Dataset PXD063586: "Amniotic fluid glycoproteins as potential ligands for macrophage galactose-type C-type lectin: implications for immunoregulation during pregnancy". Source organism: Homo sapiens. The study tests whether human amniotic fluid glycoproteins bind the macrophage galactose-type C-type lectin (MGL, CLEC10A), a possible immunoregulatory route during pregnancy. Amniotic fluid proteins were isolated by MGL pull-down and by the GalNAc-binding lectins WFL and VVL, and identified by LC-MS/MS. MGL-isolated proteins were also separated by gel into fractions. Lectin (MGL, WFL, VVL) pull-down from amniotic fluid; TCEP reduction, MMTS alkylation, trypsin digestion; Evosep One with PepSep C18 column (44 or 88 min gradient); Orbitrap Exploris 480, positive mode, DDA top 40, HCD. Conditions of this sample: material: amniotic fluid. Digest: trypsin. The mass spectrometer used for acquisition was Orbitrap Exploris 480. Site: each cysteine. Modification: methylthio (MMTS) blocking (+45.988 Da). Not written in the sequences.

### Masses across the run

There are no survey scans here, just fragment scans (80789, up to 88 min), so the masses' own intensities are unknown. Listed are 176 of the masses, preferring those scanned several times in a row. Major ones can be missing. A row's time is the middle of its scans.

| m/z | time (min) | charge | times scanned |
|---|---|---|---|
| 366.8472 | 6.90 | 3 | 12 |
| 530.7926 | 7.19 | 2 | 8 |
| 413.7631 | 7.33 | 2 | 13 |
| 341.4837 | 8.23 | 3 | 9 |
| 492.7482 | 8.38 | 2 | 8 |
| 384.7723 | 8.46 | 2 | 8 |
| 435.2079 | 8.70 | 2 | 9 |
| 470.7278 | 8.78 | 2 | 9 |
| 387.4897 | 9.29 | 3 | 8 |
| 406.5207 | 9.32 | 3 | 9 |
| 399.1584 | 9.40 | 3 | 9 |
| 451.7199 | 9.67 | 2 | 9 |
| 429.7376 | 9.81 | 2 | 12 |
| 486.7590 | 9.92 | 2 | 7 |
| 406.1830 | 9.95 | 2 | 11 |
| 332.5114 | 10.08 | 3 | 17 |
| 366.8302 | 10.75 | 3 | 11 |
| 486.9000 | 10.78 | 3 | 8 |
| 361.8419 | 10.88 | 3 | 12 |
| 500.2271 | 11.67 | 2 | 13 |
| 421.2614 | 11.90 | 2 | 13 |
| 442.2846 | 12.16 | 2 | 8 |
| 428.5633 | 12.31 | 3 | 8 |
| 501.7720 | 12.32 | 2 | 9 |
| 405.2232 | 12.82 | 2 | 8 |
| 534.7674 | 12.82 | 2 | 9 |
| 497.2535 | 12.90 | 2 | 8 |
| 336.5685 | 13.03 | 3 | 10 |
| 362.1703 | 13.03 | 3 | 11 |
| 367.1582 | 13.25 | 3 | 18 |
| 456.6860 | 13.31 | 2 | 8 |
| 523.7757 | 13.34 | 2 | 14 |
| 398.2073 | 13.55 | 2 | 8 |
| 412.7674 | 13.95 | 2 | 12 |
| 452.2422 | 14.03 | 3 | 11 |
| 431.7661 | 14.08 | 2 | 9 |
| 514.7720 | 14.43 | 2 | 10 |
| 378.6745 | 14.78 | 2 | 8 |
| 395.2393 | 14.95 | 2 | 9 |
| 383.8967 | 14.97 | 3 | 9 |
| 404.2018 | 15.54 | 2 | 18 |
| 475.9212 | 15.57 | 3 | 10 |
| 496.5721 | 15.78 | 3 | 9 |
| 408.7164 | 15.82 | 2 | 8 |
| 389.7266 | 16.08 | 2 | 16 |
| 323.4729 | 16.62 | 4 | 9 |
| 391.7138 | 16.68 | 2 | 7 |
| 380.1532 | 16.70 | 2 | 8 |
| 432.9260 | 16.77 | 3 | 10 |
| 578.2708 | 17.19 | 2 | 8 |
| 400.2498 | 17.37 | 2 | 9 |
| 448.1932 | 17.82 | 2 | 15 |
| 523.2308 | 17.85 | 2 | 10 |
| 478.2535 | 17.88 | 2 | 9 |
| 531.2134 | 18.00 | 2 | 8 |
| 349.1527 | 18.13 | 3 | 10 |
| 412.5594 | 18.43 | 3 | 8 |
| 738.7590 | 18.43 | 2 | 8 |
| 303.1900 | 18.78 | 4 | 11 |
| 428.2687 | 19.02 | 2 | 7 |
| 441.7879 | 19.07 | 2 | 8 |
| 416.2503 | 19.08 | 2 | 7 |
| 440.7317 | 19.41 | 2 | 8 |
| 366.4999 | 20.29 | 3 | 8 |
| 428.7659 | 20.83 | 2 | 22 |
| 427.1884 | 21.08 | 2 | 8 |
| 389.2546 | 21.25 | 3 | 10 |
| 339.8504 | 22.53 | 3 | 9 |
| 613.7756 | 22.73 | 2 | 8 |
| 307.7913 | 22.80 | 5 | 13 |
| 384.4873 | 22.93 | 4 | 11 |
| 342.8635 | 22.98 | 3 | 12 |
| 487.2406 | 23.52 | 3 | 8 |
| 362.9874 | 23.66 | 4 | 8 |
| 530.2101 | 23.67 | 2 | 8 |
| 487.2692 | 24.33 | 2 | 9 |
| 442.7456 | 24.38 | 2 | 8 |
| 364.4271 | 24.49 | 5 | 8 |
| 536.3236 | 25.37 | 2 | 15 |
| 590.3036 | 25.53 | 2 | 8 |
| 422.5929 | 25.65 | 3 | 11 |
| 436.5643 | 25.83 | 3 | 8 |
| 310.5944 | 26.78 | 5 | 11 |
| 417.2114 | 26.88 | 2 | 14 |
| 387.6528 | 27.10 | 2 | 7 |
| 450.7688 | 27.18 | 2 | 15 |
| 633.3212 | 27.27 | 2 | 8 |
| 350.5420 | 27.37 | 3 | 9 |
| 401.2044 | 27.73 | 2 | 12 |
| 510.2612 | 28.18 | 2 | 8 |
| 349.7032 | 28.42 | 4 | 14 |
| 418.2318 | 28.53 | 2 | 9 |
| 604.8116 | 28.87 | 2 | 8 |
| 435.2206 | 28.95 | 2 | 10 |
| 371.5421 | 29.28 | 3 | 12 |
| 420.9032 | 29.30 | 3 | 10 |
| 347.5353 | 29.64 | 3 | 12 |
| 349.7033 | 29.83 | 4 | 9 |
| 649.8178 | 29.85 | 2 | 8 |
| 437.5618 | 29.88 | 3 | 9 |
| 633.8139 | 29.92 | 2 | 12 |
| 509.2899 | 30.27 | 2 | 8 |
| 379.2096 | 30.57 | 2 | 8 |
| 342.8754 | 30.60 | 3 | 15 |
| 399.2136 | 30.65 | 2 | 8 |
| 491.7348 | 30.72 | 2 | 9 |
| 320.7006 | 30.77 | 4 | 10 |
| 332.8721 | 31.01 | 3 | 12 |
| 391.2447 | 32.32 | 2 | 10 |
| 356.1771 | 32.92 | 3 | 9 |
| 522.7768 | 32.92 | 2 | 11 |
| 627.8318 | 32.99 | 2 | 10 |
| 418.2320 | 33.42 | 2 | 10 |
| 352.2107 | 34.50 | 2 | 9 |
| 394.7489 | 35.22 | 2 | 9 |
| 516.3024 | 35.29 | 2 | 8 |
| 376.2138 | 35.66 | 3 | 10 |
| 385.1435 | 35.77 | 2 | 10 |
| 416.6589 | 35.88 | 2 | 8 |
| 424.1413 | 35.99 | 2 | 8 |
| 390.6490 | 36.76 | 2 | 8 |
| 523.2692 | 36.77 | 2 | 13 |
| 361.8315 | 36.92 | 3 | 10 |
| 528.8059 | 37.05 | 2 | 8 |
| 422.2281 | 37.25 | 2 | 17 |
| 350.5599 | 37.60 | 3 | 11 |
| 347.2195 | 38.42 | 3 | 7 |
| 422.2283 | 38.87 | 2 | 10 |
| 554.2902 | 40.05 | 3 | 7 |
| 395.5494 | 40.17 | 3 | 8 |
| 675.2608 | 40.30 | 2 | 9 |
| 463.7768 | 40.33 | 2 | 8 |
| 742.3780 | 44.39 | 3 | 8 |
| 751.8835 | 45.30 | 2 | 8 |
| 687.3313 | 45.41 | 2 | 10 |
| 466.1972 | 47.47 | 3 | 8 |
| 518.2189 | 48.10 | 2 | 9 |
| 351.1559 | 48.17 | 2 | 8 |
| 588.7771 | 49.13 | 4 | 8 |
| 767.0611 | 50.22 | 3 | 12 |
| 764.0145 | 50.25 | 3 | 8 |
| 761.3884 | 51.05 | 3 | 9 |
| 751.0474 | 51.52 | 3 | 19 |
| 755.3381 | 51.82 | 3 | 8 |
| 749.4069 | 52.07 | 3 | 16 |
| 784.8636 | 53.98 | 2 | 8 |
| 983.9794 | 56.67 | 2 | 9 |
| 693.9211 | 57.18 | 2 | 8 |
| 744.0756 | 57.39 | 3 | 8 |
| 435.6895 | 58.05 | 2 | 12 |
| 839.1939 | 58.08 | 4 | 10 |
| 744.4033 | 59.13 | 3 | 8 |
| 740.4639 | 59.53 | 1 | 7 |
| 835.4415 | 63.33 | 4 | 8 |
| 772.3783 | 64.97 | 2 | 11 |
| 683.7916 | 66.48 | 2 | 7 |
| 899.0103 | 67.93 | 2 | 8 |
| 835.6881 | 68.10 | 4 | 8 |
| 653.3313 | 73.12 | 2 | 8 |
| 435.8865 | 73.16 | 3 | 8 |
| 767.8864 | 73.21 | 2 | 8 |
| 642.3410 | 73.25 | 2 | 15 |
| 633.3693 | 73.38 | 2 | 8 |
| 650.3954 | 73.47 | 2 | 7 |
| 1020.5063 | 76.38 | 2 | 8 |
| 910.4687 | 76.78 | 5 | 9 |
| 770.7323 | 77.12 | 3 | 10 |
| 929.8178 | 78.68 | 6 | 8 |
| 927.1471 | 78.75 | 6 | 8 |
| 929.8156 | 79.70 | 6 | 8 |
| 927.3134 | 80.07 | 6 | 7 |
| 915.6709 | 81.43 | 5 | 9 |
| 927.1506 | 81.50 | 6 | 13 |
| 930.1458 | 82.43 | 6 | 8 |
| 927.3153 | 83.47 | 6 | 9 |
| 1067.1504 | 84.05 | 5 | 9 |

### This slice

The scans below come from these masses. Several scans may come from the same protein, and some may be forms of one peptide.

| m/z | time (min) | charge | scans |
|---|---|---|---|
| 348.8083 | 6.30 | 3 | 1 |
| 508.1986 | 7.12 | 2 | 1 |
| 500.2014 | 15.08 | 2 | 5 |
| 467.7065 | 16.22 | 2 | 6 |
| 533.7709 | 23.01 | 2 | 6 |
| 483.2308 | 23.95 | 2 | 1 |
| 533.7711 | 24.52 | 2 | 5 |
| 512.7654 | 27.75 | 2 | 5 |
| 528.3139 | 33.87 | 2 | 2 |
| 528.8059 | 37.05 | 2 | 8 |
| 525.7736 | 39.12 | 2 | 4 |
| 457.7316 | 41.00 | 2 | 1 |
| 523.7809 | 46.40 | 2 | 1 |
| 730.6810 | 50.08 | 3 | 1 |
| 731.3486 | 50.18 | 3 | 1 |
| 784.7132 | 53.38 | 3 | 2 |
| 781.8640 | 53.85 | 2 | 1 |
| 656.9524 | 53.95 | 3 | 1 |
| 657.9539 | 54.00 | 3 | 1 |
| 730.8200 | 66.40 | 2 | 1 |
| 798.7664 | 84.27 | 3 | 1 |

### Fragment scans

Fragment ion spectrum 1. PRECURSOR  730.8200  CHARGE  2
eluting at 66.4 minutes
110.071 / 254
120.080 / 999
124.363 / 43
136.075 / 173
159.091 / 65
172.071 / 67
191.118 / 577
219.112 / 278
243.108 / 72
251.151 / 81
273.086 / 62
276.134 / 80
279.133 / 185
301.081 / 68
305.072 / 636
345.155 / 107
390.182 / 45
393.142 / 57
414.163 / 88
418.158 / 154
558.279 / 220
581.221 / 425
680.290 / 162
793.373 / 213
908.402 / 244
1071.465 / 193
Sequence: FAGNYDLVYLHC, 99%
From: Uromodulin (UMOD, P07911)
Identified fragments: 305.072 is y2 +HC | 418.158 is y3 +L | 581.221 is y4 +Y | 680.290 is y5 +V | 793.373 is y6 +L | 908.402 is y7 +D | 1071.465 is y8 +Y | 219.112 is b2 +FA | 276.134 is b3 +G | 390.182 is b4 +N | 191.118 is a2 | 172.071 is GN internal | 243.108 is AGN internal | 251.151 is LH internal | 393.142 is NYD internal | 110.071 is imm H | 120.080 is imm F | 136.075 is imm Y

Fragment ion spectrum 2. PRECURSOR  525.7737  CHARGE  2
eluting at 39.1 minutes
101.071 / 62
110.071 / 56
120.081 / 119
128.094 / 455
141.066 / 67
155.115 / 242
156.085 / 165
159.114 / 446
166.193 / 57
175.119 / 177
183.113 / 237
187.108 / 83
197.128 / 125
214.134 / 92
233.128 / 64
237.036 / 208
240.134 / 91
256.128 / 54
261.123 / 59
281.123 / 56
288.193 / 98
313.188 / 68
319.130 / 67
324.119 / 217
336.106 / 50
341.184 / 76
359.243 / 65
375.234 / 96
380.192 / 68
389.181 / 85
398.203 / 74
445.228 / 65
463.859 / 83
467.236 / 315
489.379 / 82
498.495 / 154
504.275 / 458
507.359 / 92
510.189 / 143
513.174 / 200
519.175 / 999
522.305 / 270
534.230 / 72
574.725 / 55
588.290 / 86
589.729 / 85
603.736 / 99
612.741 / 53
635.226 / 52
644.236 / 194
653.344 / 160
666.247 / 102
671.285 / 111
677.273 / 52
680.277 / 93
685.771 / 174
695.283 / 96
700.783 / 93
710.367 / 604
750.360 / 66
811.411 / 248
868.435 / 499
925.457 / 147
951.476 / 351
Sequence: [Delta:H(2)C(2)]-VGGTGMFTVR, 85%
From: Uromodulin (UMOD, P07911)
Identified fragments: 175.119 is y1 +R | 375.234 is y3 +TV | 522.305 is y4 +F | 653.344 is y5 +M | 710.367 is y6 +G | 811.411 is y7 +T | 868.435 is y8 +G | 925.457 is y9 +G | 183.113 is b2 +[Delta:H(2)C(2)]-VG | 240.134 is b3 +G | 341.184 is b4 +T | 398.203 is b5 +G | 380.192 is b5-H2O | 155.115 is a2 | 313.188 is a4 | 120.081 is imm F

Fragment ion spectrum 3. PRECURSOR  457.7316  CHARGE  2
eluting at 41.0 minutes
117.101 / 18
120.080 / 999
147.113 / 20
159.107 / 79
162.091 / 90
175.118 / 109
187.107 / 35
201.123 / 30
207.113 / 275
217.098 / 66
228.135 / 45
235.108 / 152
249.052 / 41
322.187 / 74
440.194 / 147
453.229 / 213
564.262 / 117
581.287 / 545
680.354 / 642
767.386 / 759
Sequence: FSVQMFR, 99%
From: Uromodulin (UMOD, P07911)
Identified fragments: 175.118 is y1 +R | 322.187 is y2 +F | 453.229 is y3 +M | 581.287 is y4 +Q | 680.354 is y5 +V | 767.386 is y6 +S | 235.108 is b2 +FS | 564.262 is y4-NH3 | 217.098 is b2-H2O | 207.113 is a2 | 187.107 is SV internal | 228.135 is VQ internal | 120.080 is imm F

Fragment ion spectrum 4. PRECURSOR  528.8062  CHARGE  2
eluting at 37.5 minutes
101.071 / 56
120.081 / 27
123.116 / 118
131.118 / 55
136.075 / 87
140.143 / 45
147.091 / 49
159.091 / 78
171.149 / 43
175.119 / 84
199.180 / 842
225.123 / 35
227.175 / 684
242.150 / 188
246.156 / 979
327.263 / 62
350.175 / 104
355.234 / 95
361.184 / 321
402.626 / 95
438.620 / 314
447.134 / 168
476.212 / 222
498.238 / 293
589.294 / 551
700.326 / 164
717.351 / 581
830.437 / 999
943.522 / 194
Sequence: LLQIGN[Deamidated]ELR, 90%
From: CREB3 regulatory factor (CREBRF, Q8IUR6)
Identified fragments: 175.119 is y1 +R | 589.294 is y5 | 830.437 is y7 +QI | 943.522 is y8 +L | 227.175 is b2 +LL | 355.234 is b3 +Q | 199.180 is a2 | 242.150 is LQ internal | 101.071 is imm Q

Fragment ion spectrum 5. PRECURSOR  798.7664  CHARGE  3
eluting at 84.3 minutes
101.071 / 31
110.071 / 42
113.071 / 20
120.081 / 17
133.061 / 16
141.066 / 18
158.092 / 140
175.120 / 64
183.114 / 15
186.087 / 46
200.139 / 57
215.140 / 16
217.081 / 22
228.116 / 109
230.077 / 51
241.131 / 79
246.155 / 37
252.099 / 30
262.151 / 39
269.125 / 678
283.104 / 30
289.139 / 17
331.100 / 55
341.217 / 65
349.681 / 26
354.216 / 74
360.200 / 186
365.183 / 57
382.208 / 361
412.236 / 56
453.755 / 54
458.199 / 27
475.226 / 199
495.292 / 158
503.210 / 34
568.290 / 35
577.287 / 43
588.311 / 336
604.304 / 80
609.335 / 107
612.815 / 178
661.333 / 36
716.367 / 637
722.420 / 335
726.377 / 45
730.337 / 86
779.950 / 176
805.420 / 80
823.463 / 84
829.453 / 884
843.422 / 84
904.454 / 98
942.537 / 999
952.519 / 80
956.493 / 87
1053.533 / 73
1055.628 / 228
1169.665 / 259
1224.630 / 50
Sequence: TDVEDLTPN[Deamidated]PKKLLQIGNELR, 50% or TDVEDLTPNPKKLLQIGNELR selected as M+1, 10%
Either deamidation, or the instrument picked a heavier isotope.
From: CREB3 regulatory factor (CREBRF, Q8IUR6), if the peptide is right
Identified fragments for the leading candidate: 175.120 is y1 +R | 588.311 is y5 | 829.453 is y7 +QI | 942.537 is y8 +L | 1055.628 is y9 +L | 217.081 is b2 +TD | 158.092 is y1-NH3 | 661.333 is b12-H2O^2+ | 101.071 is imm Q

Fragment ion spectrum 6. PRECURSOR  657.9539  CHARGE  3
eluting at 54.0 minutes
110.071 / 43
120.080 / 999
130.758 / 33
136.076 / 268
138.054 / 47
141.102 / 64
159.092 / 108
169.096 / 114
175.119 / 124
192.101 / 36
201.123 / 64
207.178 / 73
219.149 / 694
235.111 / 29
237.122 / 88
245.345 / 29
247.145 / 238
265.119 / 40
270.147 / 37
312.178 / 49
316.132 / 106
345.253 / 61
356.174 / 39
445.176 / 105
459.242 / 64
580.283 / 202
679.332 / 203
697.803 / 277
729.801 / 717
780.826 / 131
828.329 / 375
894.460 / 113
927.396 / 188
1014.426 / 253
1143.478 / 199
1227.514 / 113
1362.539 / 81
Sequence: FVYTPAM[Oxidation]ESVCGYFHR selected as M+3, 99%
From: Metalloproteinase inhibitor 1 (TIMP1, P01033)
Identified fragments: 175.119 is y1 +R | 312.178 is y2 +H | 459.242 is y3 +F | 828.329 is y6 +CGY | 927.396 is y7 +V | 1014.426 is y8 +S | 1143.478 is y9 +E | 729.801 is y12^2+ +PAM[Oxidation] | 247.145 is b2 +FV | 697.803 is y12-CH4SO^2+ | 219.149 is a2 | 141.102 is PA-CO internal | 169.096 is PA internal | 237.122 is YT-CO internal | 265.119 is YT internal | 270.147 is TPA internal | 316.132 is PAM[Oxidation] internal | 445.176 is PAM[Oxidation]E internal | 110.071 is imm H | 120.080 is imm F | 136.076 is imm Y

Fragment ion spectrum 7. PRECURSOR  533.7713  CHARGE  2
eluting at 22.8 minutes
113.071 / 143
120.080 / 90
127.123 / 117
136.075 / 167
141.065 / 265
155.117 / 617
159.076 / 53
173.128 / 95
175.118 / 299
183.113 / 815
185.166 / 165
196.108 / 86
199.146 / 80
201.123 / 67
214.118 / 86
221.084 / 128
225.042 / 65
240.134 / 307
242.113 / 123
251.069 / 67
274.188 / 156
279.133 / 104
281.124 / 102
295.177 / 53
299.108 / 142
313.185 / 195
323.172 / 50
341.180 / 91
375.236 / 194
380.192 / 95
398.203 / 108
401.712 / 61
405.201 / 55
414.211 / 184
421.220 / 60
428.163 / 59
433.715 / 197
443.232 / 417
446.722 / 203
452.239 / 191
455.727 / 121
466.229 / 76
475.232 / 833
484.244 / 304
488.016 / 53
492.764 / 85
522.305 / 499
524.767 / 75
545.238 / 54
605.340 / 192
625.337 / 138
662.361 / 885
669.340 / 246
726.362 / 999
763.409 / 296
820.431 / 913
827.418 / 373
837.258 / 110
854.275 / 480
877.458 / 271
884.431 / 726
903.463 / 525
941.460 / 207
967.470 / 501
Compared with scan 2, this peptide measures about 16.00 Da heavier. Shared peaks include scan 2's b2, b3, b4, b5, y1, y3 and y4. Moved by the same mass: scan 2's y5 to 669.340, y6 to 726.362, y7 to 827.418, y8 to 884.431, y9 to 941.460.
Sequence: [Delta:H(2)C(2)]-VGGTGM[Oxidation]FTVR, 80%
From: Uromodulin (UMOD, P07911), if the peptide is right
Identified fragments: 175.118 is y1 +R | 274.188 is y2 +V | 375.236 is y3 +T | 522.305 is y4 +F | 669.340 is y5 +M[Oxidation] | 726.362 is y6 +G | 827.418 is y7 +T | 414.211 is y7^2+ | 884.431 is y8 +G | 941.460 is y9 +G | 183.113 is b2 +[Delta:H(2)C(2)]-VG | 240.134 is b3 +G | 341.180 is b4 +T | 398.203 is b5 +G | 545.238 is b6 +M[Oxidation] | 605.340 is y5-CH4SO | 662.361 is y6-CH4SO | 763.409 is y7-CH4SO | 405.201 is y7-H2O^2+ | 820.431 is y8-CH4SO | 433.715 is y8-H2O^2+ | 877.458 is y9-CH4SO | 323.172 is b4-H2O | 380.192 is b5-H2O | 155.117 is a2 | 313.185 is a4 | 524.767 is p-H2O^2+ | 141.065 is GT-H2O internal | 159.076 is GT internal | 173.128 is TV-CO internal | 201.123 is TV internal | 120.080 is imm F

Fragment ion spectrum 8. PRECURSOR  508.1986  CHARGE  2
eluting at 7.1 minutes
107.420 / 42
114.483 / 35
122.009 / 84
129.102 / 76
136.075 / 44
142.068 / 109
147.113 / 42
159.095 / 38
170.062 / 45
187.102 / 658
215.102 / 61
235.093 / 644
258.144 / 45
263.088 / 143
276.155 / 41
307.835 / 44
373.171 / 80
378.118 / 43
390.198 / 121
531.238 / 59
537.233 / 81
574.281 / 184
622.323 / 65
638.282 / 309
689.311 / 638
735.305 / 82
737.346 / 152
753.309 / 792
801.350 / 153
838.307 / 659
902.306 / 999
Sequence: LCDTM[Oxidation]NEK, 99%
From: Uromodulin (UMOD, P07911)
Identified fragments: 147.113 is y1 +K | 276.155 is y2 +E | 390.198 is y3 +N | 537.233 is y4 +M[Oxidation] | 638.282 is y5 +T | 753.309 is y6 +D | 902.306 is y7 +C | 263.088 is b2 +LC | 378.118 is b3 +D | 129.102 is y1-H2O | 258.144 is y2-H2O | 373.171 is y3-NH3 | 574.281 is y5-CH4SO | 689.311 is y6-CH4SO | 735.305 is y6-H2O | 838.307 is y7-CH4SO | 235.093 is a2

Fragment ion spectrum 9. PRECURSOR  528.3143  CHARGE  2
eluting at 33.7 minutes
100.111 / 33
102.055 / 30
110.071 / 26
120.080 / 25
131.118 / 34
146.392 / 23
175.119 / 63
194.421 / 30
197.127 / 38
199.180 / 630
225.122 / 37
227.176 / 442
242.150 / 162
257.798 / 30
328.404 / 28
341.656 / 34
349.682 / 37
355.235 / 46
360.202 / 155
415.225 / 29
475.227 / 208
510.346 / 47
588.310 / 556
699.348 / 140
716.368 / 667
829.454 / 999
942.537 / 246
Compared with scan 4, this peptide measures about 0.98 Da lighter. Recurring here: scan 4's b2, b3 and y1. Moved by the same mass: that scan's y5 to 588.310, y7 to 829.454, y8 to 942.537.
Sequence: LLQIGNELR, 99%
From: CREB3 regulatory factor (CREBRF, Q8IUR6)
Identified fragments: 175.119 is y1 +R | 588.310 is y5 | 829.454 is y7 +QI | 942.537 is y8 +L | 227.176 is b2 +LL | 355.235 is b3 +Q | 199.180 is a2 | 242.150 is LQ internal | 102.055 is imm E

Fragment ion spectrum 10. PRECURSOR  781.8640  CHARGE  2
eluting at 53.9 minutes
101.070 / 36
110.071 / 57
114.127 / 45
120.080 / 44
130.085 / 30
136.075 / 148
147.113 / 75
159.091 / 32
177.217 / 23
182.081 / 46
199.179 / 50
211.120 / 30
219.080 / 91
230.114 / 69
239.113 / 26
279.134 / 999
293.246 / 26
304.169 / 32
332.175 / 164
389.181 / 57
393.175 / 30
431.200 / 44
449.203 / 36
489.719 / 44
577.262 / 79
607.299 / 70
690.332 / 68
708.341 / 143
Sequence: M[Oxidation]ALFQTPSYTQPY, 90%
From: Uromodulin (UMOD, P07911)
Identified fragments: 182.081 is y1 +Y | 279.134 is y2 +P | 219.080 is b2 +M[Oxidation]A | 708.341 is b6 | 389.181 is y3-H2O | 690.332 is b6-H2O | 304.169 is a3 | 230.114 is QT internal | 393.175 is YTQ internal | 449.203 is TPSY internal | 577.262 is PSYTQ internal | 101.070 is imm Q | 120.080 is imm F | 136.075 is imm Y

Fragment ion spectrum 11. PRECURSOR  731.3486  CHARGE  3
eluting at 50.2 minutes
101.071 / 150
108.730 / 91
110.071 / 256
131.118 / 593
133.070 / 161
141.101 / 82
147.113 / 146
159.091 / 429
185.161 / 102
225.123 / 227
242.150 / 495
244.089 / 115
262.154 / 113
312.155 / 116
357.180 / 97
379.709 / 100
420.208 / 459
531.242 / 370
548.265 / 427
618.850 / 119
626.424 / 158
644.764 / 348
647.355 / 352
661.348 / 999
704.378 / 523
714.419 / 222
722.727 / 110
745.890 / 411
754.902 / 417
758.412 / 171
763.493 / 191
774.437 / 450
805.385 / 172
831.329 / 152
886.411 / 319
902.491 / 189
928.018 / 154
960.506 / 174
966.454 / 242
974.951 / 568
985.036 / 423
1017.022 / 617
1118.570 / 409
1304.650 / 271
Sequence: LQSGTHCLWTDQLLQGSEK selected as M+2, 99%
From: Metalloproteinase inhibitor 1 (TIMP1, P01033)
Identified fragments: 147.113 is y1 +K | 420.208 is y4 +GSE | 548.265 is y5 +Q | 661.348 is y6 +L | 774.437 is y7 +L | 902.491 is y8 +Q | 1118.570 is y10 +TD | 1304.650 is y11 +W | 974.951 is y17^2+ | 242.150 is b2 +LQ | 644.764 is b11^2+ | 531.242 is y5-NH3 | 225.123 is b2-NH3 | 312.155 is b3-NH3 | 101.071 is imm Q | 110.071 is imm H | 159.091 is imm W

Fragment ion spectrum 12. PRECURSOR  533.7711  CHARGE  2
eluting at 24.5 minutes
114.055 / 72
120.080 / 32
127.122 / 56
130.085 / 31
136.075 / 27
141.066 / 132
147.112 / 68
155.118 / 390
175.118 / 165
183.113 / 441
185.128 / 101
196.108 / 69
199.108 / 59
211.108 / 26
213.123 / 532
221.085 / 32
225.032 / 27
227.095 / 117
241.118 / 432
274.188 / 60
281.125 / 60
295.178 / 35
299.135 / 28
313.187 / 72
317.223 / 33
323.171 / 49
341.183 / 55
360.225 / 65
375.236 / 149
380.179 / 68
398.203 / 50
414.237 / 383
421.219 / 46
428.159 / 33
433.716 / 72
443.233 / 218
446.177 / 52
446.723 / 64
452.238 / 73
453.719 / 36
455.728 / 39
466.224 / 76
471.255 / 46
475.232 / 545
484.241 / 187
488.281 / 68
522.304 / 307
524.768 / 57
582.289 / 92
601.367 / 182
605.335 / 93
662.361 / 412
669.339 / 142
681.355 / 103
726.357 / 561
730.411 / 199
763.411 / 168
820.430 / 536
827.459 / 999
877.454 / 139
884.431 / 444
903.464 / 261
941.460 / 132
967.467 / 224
Relative to scan 2, the neutral mass is about 15.99 Da heavier. The peaks in common include that scan's b2, b4, b5, y1, y3 and y4. Moved by the same mass: scan 2's y5 to 669.339, y6 to 726.357, y8 to 884.431, y9 to 941.460.
Sequence: [Delta:H(2)C(2)]-VGGTGM[Oxidation]FTVR, 55%
From: Uromodulin (UMOD, P07911), if the peptide is right
Identified fragments: 175.118 is y1 +R | 274.188 is y2 +V | 375.236 is y3 +T | 522.304 is y4 +F | 669.339 is y5 +M[Oxidation] | 726.357 is y6 +G | 884.431 is y8 +GT | 941.460 is y9 +G | 183.113 is b2 +[Delta:H(2)C(2)]-VG | 341.183 is b4 +GT | 398.203 is b5 +G | 662.361 is y6-CH4SO | 763.411 is y7-CH4SO | 820.430 is y8-CH4SO | 433.716 is y8-H2O^2+ | 877.454 is y9-CH4SO | 323.171 is b4-H2O | 155.118 is a2 | 313.187 is a4 | 524.768 is p-H2O^2+ | 120.080 is imm F

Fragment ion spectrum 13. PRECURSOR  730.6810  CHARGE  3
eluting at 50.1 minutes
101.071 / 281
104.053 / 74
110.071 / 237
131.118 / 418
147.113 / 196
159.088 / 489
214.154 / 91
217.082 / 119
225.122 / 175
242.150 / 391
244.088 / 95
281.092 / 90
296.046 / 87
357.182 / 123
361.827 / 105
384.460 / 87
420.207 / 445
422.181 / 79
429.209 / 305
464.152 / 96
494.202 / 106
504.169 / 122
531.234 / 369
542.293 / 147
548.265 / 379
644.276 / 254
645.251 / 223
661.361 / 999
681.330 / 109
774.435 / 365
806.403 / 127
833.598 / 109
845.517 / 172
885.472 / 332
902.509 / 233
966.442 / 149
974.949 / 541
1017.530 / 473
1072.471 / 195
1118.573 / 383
Sequence: LQSGTHCLWTDQLLQGSEK, 99%
From: Metalloproteinase inhibitor 1 (TIMP1, P01033)
Identified fragments: 147.113 is y1 +K | 420.207 is y4 +GSE | 548.265 is y5 +Q | 661.361 is y6 +L | 774.435 is y7 +L | 902.509 is y8 +Q | 1017.530 is y9 +D | 1118.573 is y10 +T | 974.949 is y17^2+ | 242.150 is b2 +LQ | 1072.471 is b9 | 531.234 is y5-NH3 | 885.472 is y8-NH3 | 966.442 is y17-NH3^2+ | 225.122 is b2-NH3 | 214.154 is a2 | 217.082 is TD internal | 101.071 is imm Q | 110.071 is imm H

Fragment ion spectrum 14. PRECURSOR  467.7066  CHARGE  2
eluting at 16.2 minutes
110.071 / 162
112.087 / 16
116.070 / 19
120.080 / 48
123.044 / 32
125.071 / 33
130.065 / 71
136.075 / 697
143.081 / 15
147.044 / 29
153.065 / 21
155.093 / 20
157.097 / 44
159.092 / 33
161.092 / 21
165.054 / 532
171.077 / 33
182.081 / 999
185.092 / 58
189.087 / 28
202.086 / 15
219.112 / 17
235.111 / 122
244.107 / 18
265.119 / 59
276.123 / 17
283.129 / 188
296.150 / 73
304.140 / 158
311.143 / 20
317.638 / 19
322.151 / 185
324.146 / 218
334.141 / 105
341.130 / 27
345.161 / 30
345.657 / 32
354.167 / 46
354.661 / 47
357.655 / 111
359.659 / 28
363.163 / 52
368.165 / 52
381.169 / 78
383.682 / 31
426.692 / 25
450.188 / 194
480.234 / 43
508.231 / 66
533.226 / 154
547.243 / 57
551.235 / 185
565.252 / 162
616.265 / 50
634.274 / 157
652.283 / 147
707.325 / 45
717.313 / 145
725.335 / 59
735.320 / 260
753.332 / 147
Sequence: SPHWGSTY, 99%
From: Prostaglandin-H2 D-isomerase (PTGDS, P41222)
Identified fragments: 182.081 is y1 +Y | 283.129 is y2 +T | 185.092 is b2 +SP | 322.151 is b3 +H | 508.231 is b4 +W | 565.252 is b5 +G | 652.283 is b6 +S | 753.332 is b7 +T | 265.119 is y2-H2O | 304.140 is b3-H2O | 547.243 is b5-H2O | 634.274 is b6-H2O | 317.638 is b6-H2O^2+ | 735.320 is b7-H2O | 368.165 is b7-H2O^2+ | 157.097 is a2 | 480.234 is a4 | 725.335 is a7 | 161.092 is ST-CO internal | 171.077 is ST-H2O internal | 189.087 is ST internal | 244.107 is WG internal | 296.150 is HW-CO internal | 324.146 is HW internal | 381.169 is HWG internal | 110.071 is imm H | 136.075 is imm Y | 159.092 is imm W

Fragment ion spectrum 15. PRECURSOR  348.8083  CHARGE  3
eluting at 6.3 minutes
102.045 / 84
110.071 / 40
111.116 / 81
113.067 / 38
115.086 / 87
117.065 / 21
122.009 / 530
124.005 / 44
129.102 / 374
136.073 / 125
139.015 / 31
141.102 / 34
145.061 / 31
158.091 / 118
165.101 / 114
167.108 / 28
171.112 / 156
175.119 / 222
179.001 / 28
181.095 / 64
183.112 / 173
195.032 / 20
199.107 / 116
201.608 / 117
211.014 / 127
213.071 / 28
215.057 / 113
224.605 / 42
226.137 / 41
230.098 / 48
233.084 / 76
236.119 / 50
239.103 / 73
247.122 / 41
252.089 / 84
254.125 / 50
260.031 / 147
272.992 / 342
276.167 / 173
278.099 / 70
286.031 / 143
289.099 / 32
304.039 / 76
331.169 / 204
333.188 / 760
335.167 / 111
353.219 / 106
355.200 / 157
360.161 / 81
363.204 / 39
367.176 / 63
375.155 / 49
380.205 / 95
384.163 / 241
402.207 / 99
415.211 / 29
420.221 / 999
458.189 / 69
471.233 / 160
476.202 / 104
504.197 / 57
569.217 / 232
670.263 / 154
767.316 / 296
Sequence: CKPTCSGTR, 99%
From: Uromodulin (UMOD, P07911)
Identified fragments: 175.119 is y1 +R | 276.167 is y2 +T | 333.188 is y3 +G | 420.221 is y4 +S | 569.217 is y5 +C | 670.263 is y6 +T | 767.316 is y7 +P | 384.163 is y7^2+ | 278.099 is b2 +CK | 375.155 is b3 +P | 476.202 is b4 +T | 158.091 is y1-NH3 | 402.207 is y4-H2O | 201.608 is y4-H2O^2+ | 458.189 is b4-H2O | 122.009 is a1 | 117.065 is SG-CO internal | 145.061 is SG internal | 171.112 is PT-CO internal | 199.107 is PT internal

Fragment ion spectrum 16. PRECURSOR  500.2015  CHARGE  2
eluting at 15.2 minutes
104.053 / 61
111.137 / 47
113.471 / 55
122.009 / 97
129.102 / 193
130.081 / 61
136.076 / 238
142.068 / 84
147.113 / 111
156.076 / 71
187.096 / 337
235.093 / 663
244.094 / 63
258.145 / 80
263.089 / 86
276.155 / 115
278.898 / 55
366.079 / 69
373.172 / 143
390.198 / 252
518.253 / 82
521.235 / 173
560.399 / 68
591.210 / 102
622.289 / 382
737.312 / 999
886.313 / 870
Against scan 8, this peptide measures about 15.99 Da lighter. The peaks in common include scan 8's b2, y1, y2 and y3. Moved by the same mass: that scan's y4 to 521.235, y5 to 622.289, y6 to 737.312, y7 to 886.313.
Sequence: LCDTMNEK, 99%
From: Uromodulin (UMOD, P07911)
Identified fragments: 147.113 is y1 +K | 276.155 is y2 +E | 390.198 is y3 +N | 521.235 is y4 +M | 622.289 is y5 +T | 737.312 is y6 +D | 886.313 is y7 +C | 263.089 is b2 +LC | 129.102 is y1-H2O | 258.145 is y2-H2O | 373.172 is y3-NH3 | 235.093 is a2 | 244.094 is NE internal | 366.079 is CDT internal | 104.053 is imm M

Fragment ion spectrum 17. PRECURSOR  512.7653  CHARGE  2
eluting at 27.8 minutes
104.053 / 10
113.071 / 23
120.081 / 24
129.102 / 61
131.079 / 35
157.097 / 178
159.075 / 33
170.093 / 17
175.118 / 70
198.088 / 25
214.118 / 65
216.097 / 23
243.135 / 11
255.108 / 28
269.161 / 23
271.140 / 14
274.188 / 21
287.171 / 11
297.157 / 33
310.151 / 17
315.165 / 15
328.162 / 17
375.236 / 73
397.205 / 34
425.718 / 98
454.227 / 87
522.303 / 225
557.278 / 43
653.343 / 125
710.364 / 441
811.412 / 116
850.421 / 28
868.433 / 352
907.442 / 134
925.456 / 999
Against scan 2, the neutral mass is about 26.02 Da lighter. The peaks in common include that scan's y1, y3, y4, y5, y6, y7, y8 and y9. Shifted by that mass: that scan's b2 to 157.097, b3 to 214.118, b4 to 315.165.
Sequence: VGGTGMFTVR, 99%
From: Uromodulin (UMOD, P07911)
Identified fragments: 175.118 is y1 +R | 274.188 is y2 +V | 375.236 is y3 +T | 522.303 is y4 +F | 653.343 is y5 +M | 710.364 is y6 +G | 811.412 is y7 +T | 868.433 is y8 +G | 925.456 is y9 +G | 157.097 is b2 +VG | 214.118 is b3 +G | 315.165 is b4 +T | 850.421 is b9 | 397.205 is y7-H2O^2+ | 425.718 is y8-H2O^2+ | 907.442 is y9-H2O | 454.227 is y9-H2O^2+ | 297.157 is b4-H2O | 129.102 is a2 | 287.171 is a4 | 159.075 is GT internal | 198.088 is GGT-H2O internal | 216.097 is GGT internal | 104.053 is imm M | 120.081 is imm F

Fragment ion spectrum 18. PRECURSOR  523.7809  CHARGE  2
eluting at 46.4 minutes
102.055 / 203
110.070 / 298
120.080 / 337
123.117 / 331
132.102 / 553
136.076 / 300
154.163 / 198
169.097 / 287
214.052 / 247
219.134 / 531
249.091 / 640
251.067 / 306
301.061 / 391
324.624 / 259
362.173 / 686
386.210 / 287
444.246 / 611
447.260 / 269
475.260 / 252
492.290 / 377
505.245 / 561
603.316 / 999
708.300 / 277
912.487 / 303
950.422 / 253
Sequence: TM[Oxidation]LLQPAGSL, 99%
From: Prostaglandin-H2 D-isomerase (PTGDS, P41222)
Identified fragments: 132.102 is y1 +L | 219.134 is y2 +S | 444.246 is y5 +PAG | 249.091 is b2 +TM[Oxidation] | 362.173 is b3 +L | 475.260 is b4 +L | 603.316 is b5 +Q | 447.260 is a4 | 169.097 is PA internal

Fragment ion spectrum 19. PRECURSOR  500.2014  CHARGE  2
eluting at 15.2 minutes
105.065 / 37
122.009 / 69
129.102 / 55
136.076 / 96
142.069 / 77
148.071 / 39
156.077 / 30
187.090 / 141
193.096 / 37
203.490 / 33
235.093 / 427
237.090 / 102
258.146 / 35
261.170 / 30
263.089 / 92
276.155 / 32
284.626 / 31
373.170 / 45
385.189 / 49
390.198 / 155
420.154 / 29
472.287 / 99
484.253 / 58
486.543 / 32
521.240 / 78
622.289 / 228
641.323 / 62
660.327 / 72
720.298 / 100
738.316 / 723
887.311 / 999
The same precursor as scan 16 and at about the same time. The peaks in common include that scan's b2, y2, y3, y4 and y5.
Sequence: LCDTMNEK, 99%
From: Uromodulin (UMOD, P07911)
Identified fragments: 276.155 is y2 +EK | 390.198 is y3 +N | 521.240 is y4 +M | 622.289 is y5 +T | 263.089 is b2 +LC | 129.102 is y1-H2O | 258.146 is y2-H2O | 373.170 is y3-NH3 | 235.093 is a2

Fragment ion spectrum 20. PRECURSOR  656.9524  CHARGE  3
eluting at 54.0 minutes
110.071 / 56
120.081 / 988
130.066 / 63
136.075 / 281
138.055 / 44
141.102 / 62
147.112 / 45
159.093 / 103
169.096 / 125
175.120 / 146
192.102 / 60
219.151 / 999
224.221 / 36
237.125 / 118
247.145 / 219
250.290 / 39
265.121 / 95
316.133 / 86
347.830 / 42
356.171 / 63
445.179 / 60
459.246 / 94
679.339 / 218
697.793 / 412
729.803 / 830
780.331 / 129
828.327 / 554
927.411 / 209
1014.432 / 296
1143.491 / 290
Sequence: FVYTPAM[Oxidation]ESVCGYFHR, 99%
From: Metalloproteinase inhibitor 1 (TIMP1, P01033)
Identified fragments: 175.120 is y1 +R | 459.246 is y3 +FH | 828.327 is y6 +CGY | 927.411 is y7 +V | 1014.432 is y8 +S | 1143.491 is y9 +E | 729.803 is y12^2+ +PAM[Oxidation] | 780.331 is y13^2+ +T | 247.145 is b2 +FV | 679.339 is b6 | 219.151 is a2 | 141.102 is PA-CO internal | 169.096 is PA internal | 237.125 is YT-CO internal | 265.121 is YT internal | 316.133 is PAM[Oxidation] internal | 445.179 is PAM[Oxidation]E internal | 110.071 is imm H | 120.081 is imm F | 136.075 is imm Y

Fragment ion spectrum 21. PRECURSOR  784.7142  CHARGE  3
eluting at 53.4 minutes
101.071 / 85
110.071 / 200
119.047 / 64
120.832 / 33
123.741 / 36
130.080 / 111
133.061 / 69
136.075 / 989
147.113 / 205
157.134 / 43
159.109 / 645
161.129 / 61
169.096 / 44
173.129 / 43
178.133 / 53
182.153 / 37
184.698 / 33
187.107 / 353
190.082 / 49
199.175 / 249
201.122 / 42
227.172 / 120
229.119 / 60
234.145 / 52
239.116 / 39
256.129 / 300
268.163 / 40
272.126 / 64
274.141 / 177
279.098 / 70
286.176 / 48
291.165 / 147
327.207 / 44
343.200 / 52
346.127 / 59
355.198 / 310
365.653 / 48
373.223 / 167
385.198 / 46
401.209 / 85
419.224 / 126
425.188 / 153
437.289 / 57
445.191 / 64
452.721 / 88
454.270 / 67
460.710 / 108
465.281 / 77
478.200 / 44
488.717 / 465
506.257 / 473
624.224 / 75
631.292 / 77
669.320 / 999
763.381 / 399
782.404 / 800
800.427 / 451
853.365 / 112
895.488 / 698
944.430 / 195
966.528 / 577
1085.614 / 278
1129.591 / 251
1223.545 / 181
Sequence: SVSVVETDYDQYALLYSQGSK, 99%
From: Prostaglandin-H2 D-isomerase (PTGDS, P41222)
Identified fragments: 147.113 is y1 +K | 234.145 is y2 +S | 291.165 is y3 +G | 419.224 is y4 +Q | 506.257 is y5 +S | 669.320 is y6 +Y | 782.404 is y7 +L | 895.488 is y8 +L | 966.528 is y9 +A | 1129.591 is y10 +Y | 187.107 is b2 +SV | 274.141 is b3 +S | 1223.545 is b11 | 169.096 is b2-H2O | 256.129 is b3-H2O | 355.198 is b4-H2O | 454.270 is b5-H2O | 201.122 is VE-CO internal | 229.119 is VE internal | 268.163 is VSV-H2O internal | 279.098 is DY internal | 286.176 is VSV internal | 346.127 is ETD internal | 445.191 is VETD internal | 101.071 is imm Q | 136.075 is imm Y

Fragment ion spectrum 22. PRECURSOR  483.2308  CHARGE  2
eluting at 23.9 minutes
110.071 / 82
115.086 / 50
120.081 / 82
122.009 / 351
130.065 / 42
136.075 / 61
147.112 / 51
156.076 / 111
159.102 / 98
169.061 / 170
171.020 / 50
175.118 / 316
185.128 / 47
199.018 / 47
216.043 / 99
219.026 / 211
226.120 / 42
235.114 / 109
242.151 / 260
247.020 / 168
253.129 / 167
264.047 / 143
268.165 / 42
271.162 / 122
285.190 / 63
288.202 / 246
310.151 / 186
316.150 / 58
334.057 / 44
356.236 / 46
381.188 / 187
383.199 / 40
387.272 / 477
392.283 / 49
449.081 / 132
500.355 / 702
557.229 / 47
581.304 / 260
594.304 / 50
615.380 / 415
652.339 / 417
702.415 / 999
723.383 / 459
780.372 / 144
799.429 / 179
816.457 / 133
Sequence: CNSDLVIR, 99%
From: Metalloproteinase inhibitor 1 (TIMP1, P01033) (or a close relative)
Identified fragments: 175.118 is y1 +R | 288.202 is y2 +I | 387.272 is y3 +V | 500.355 is y4 +L | 615.380 is y5 +D | 702.415 is y6 +S | 816.457 is y7 +N | 264.047 is b2 +CN | 799.429 is y7-NH3 | 247.020 is b2-NH3 | 449.081 is b4-NH3 | 122.009 is a1 | 316.150 is SDL internal

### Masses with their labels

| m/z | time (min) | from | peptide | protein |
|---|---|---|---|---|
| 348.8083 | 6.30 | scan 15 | CKPTCSGTR | UMOD |
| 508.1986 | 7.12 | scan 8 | LCDTM[Oxidation]NEK | UMOD |
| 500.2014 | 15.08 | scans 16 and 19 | LCDTMNEK | UMOD |
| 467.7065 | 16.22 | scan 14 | SPHWGSTY | PTGDS |
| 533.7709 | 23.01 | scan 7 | [Delta:H(2)C(2)]-VGGTGM[Oxidation]FTVR (uncertain) | UMOD, if the peptide is right |
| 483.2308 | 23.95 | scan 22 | CNSDLVIR | TIMP1 (or a close relative) |
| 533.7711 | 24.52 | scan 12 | [Delta:H(2)C(2)]-VGGTGM[Oxidation]FTVR (uncertain) | UMOD, if the peptide is right |
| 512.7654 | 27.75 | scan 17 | VGGTGMFTVR | UMOD |
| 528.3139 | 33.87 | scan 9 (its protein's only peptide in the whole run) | LLQIGNELR | CREBRF (rests on one peptide) |
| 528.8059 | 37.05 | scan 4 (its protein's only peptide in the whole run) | LLQIGN[Deamidated]ELR | CREBRF (rests on one peptide) |
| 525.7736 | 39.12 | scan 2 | [Delta:H(2)C(2)]-VGGTGMFTVR | UMOD |
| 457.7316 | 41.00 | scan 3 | FSVQMFR | UMOD |
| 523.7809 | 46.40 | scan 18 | TM[Oxidation]LLQPAGSL | PTGDS |
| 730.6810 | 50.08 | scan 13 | LQSGTHCLWTDQLLQGSEK | TIMP1 |
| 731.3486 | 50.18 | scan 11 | LQSGTHCLWTDQLLQGSEK selected as M+2 | TIMP1 |
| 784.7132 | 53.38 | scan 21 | SVSVVETDYDQYALLYSQGSK | PTGDS |
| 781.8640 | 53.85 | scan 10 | M[Oxidation]ALFQTPSYTQPY | UMOD |
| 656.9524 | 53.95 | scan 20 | FVYTPAM[Oxidation]ESVCGYFHR | TIMP1 |
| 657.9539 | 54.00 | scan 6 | FVYTPAM[Oxidation]ESVCGYFHR selected as M+3 | TIMP1 |
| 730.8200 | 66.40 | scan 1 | FAGNYDLVYLHC | UMOD |
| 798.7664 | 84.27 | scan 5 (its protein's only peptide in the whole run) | TDVEDLTPN[Deamidated]PKKLLQIGNELR (uncertain) | CREBRF, if the peptide is right (rests on one peptide) |

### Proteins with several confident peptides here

- Scans 1, 2, 3, 8, 10, 15, 16, 17 and 19: 6 peptides of Uromodulin (UMOD, P07911). These scans cover residues 450-472, 548-566 and 570-586 of its 640 residues. Scans 7 and 12 may belong here too.
- Scans 6, 11, 13, 20 and 22: 3 peptides of Metalloproteinase inhibitor 1 (TIMP1, P01033). These scans cover residues 36-43, 83-98 and 162-180 of its 207 residues. 1 of the peptides could also come from a close relative.
- Scans 14, 18 and 21: 3 peptides of Prostaglandin-H2 D-isomerase (PTGDS, P41222). These scans cover residues 93-102 and 109-137 of its 190 residues.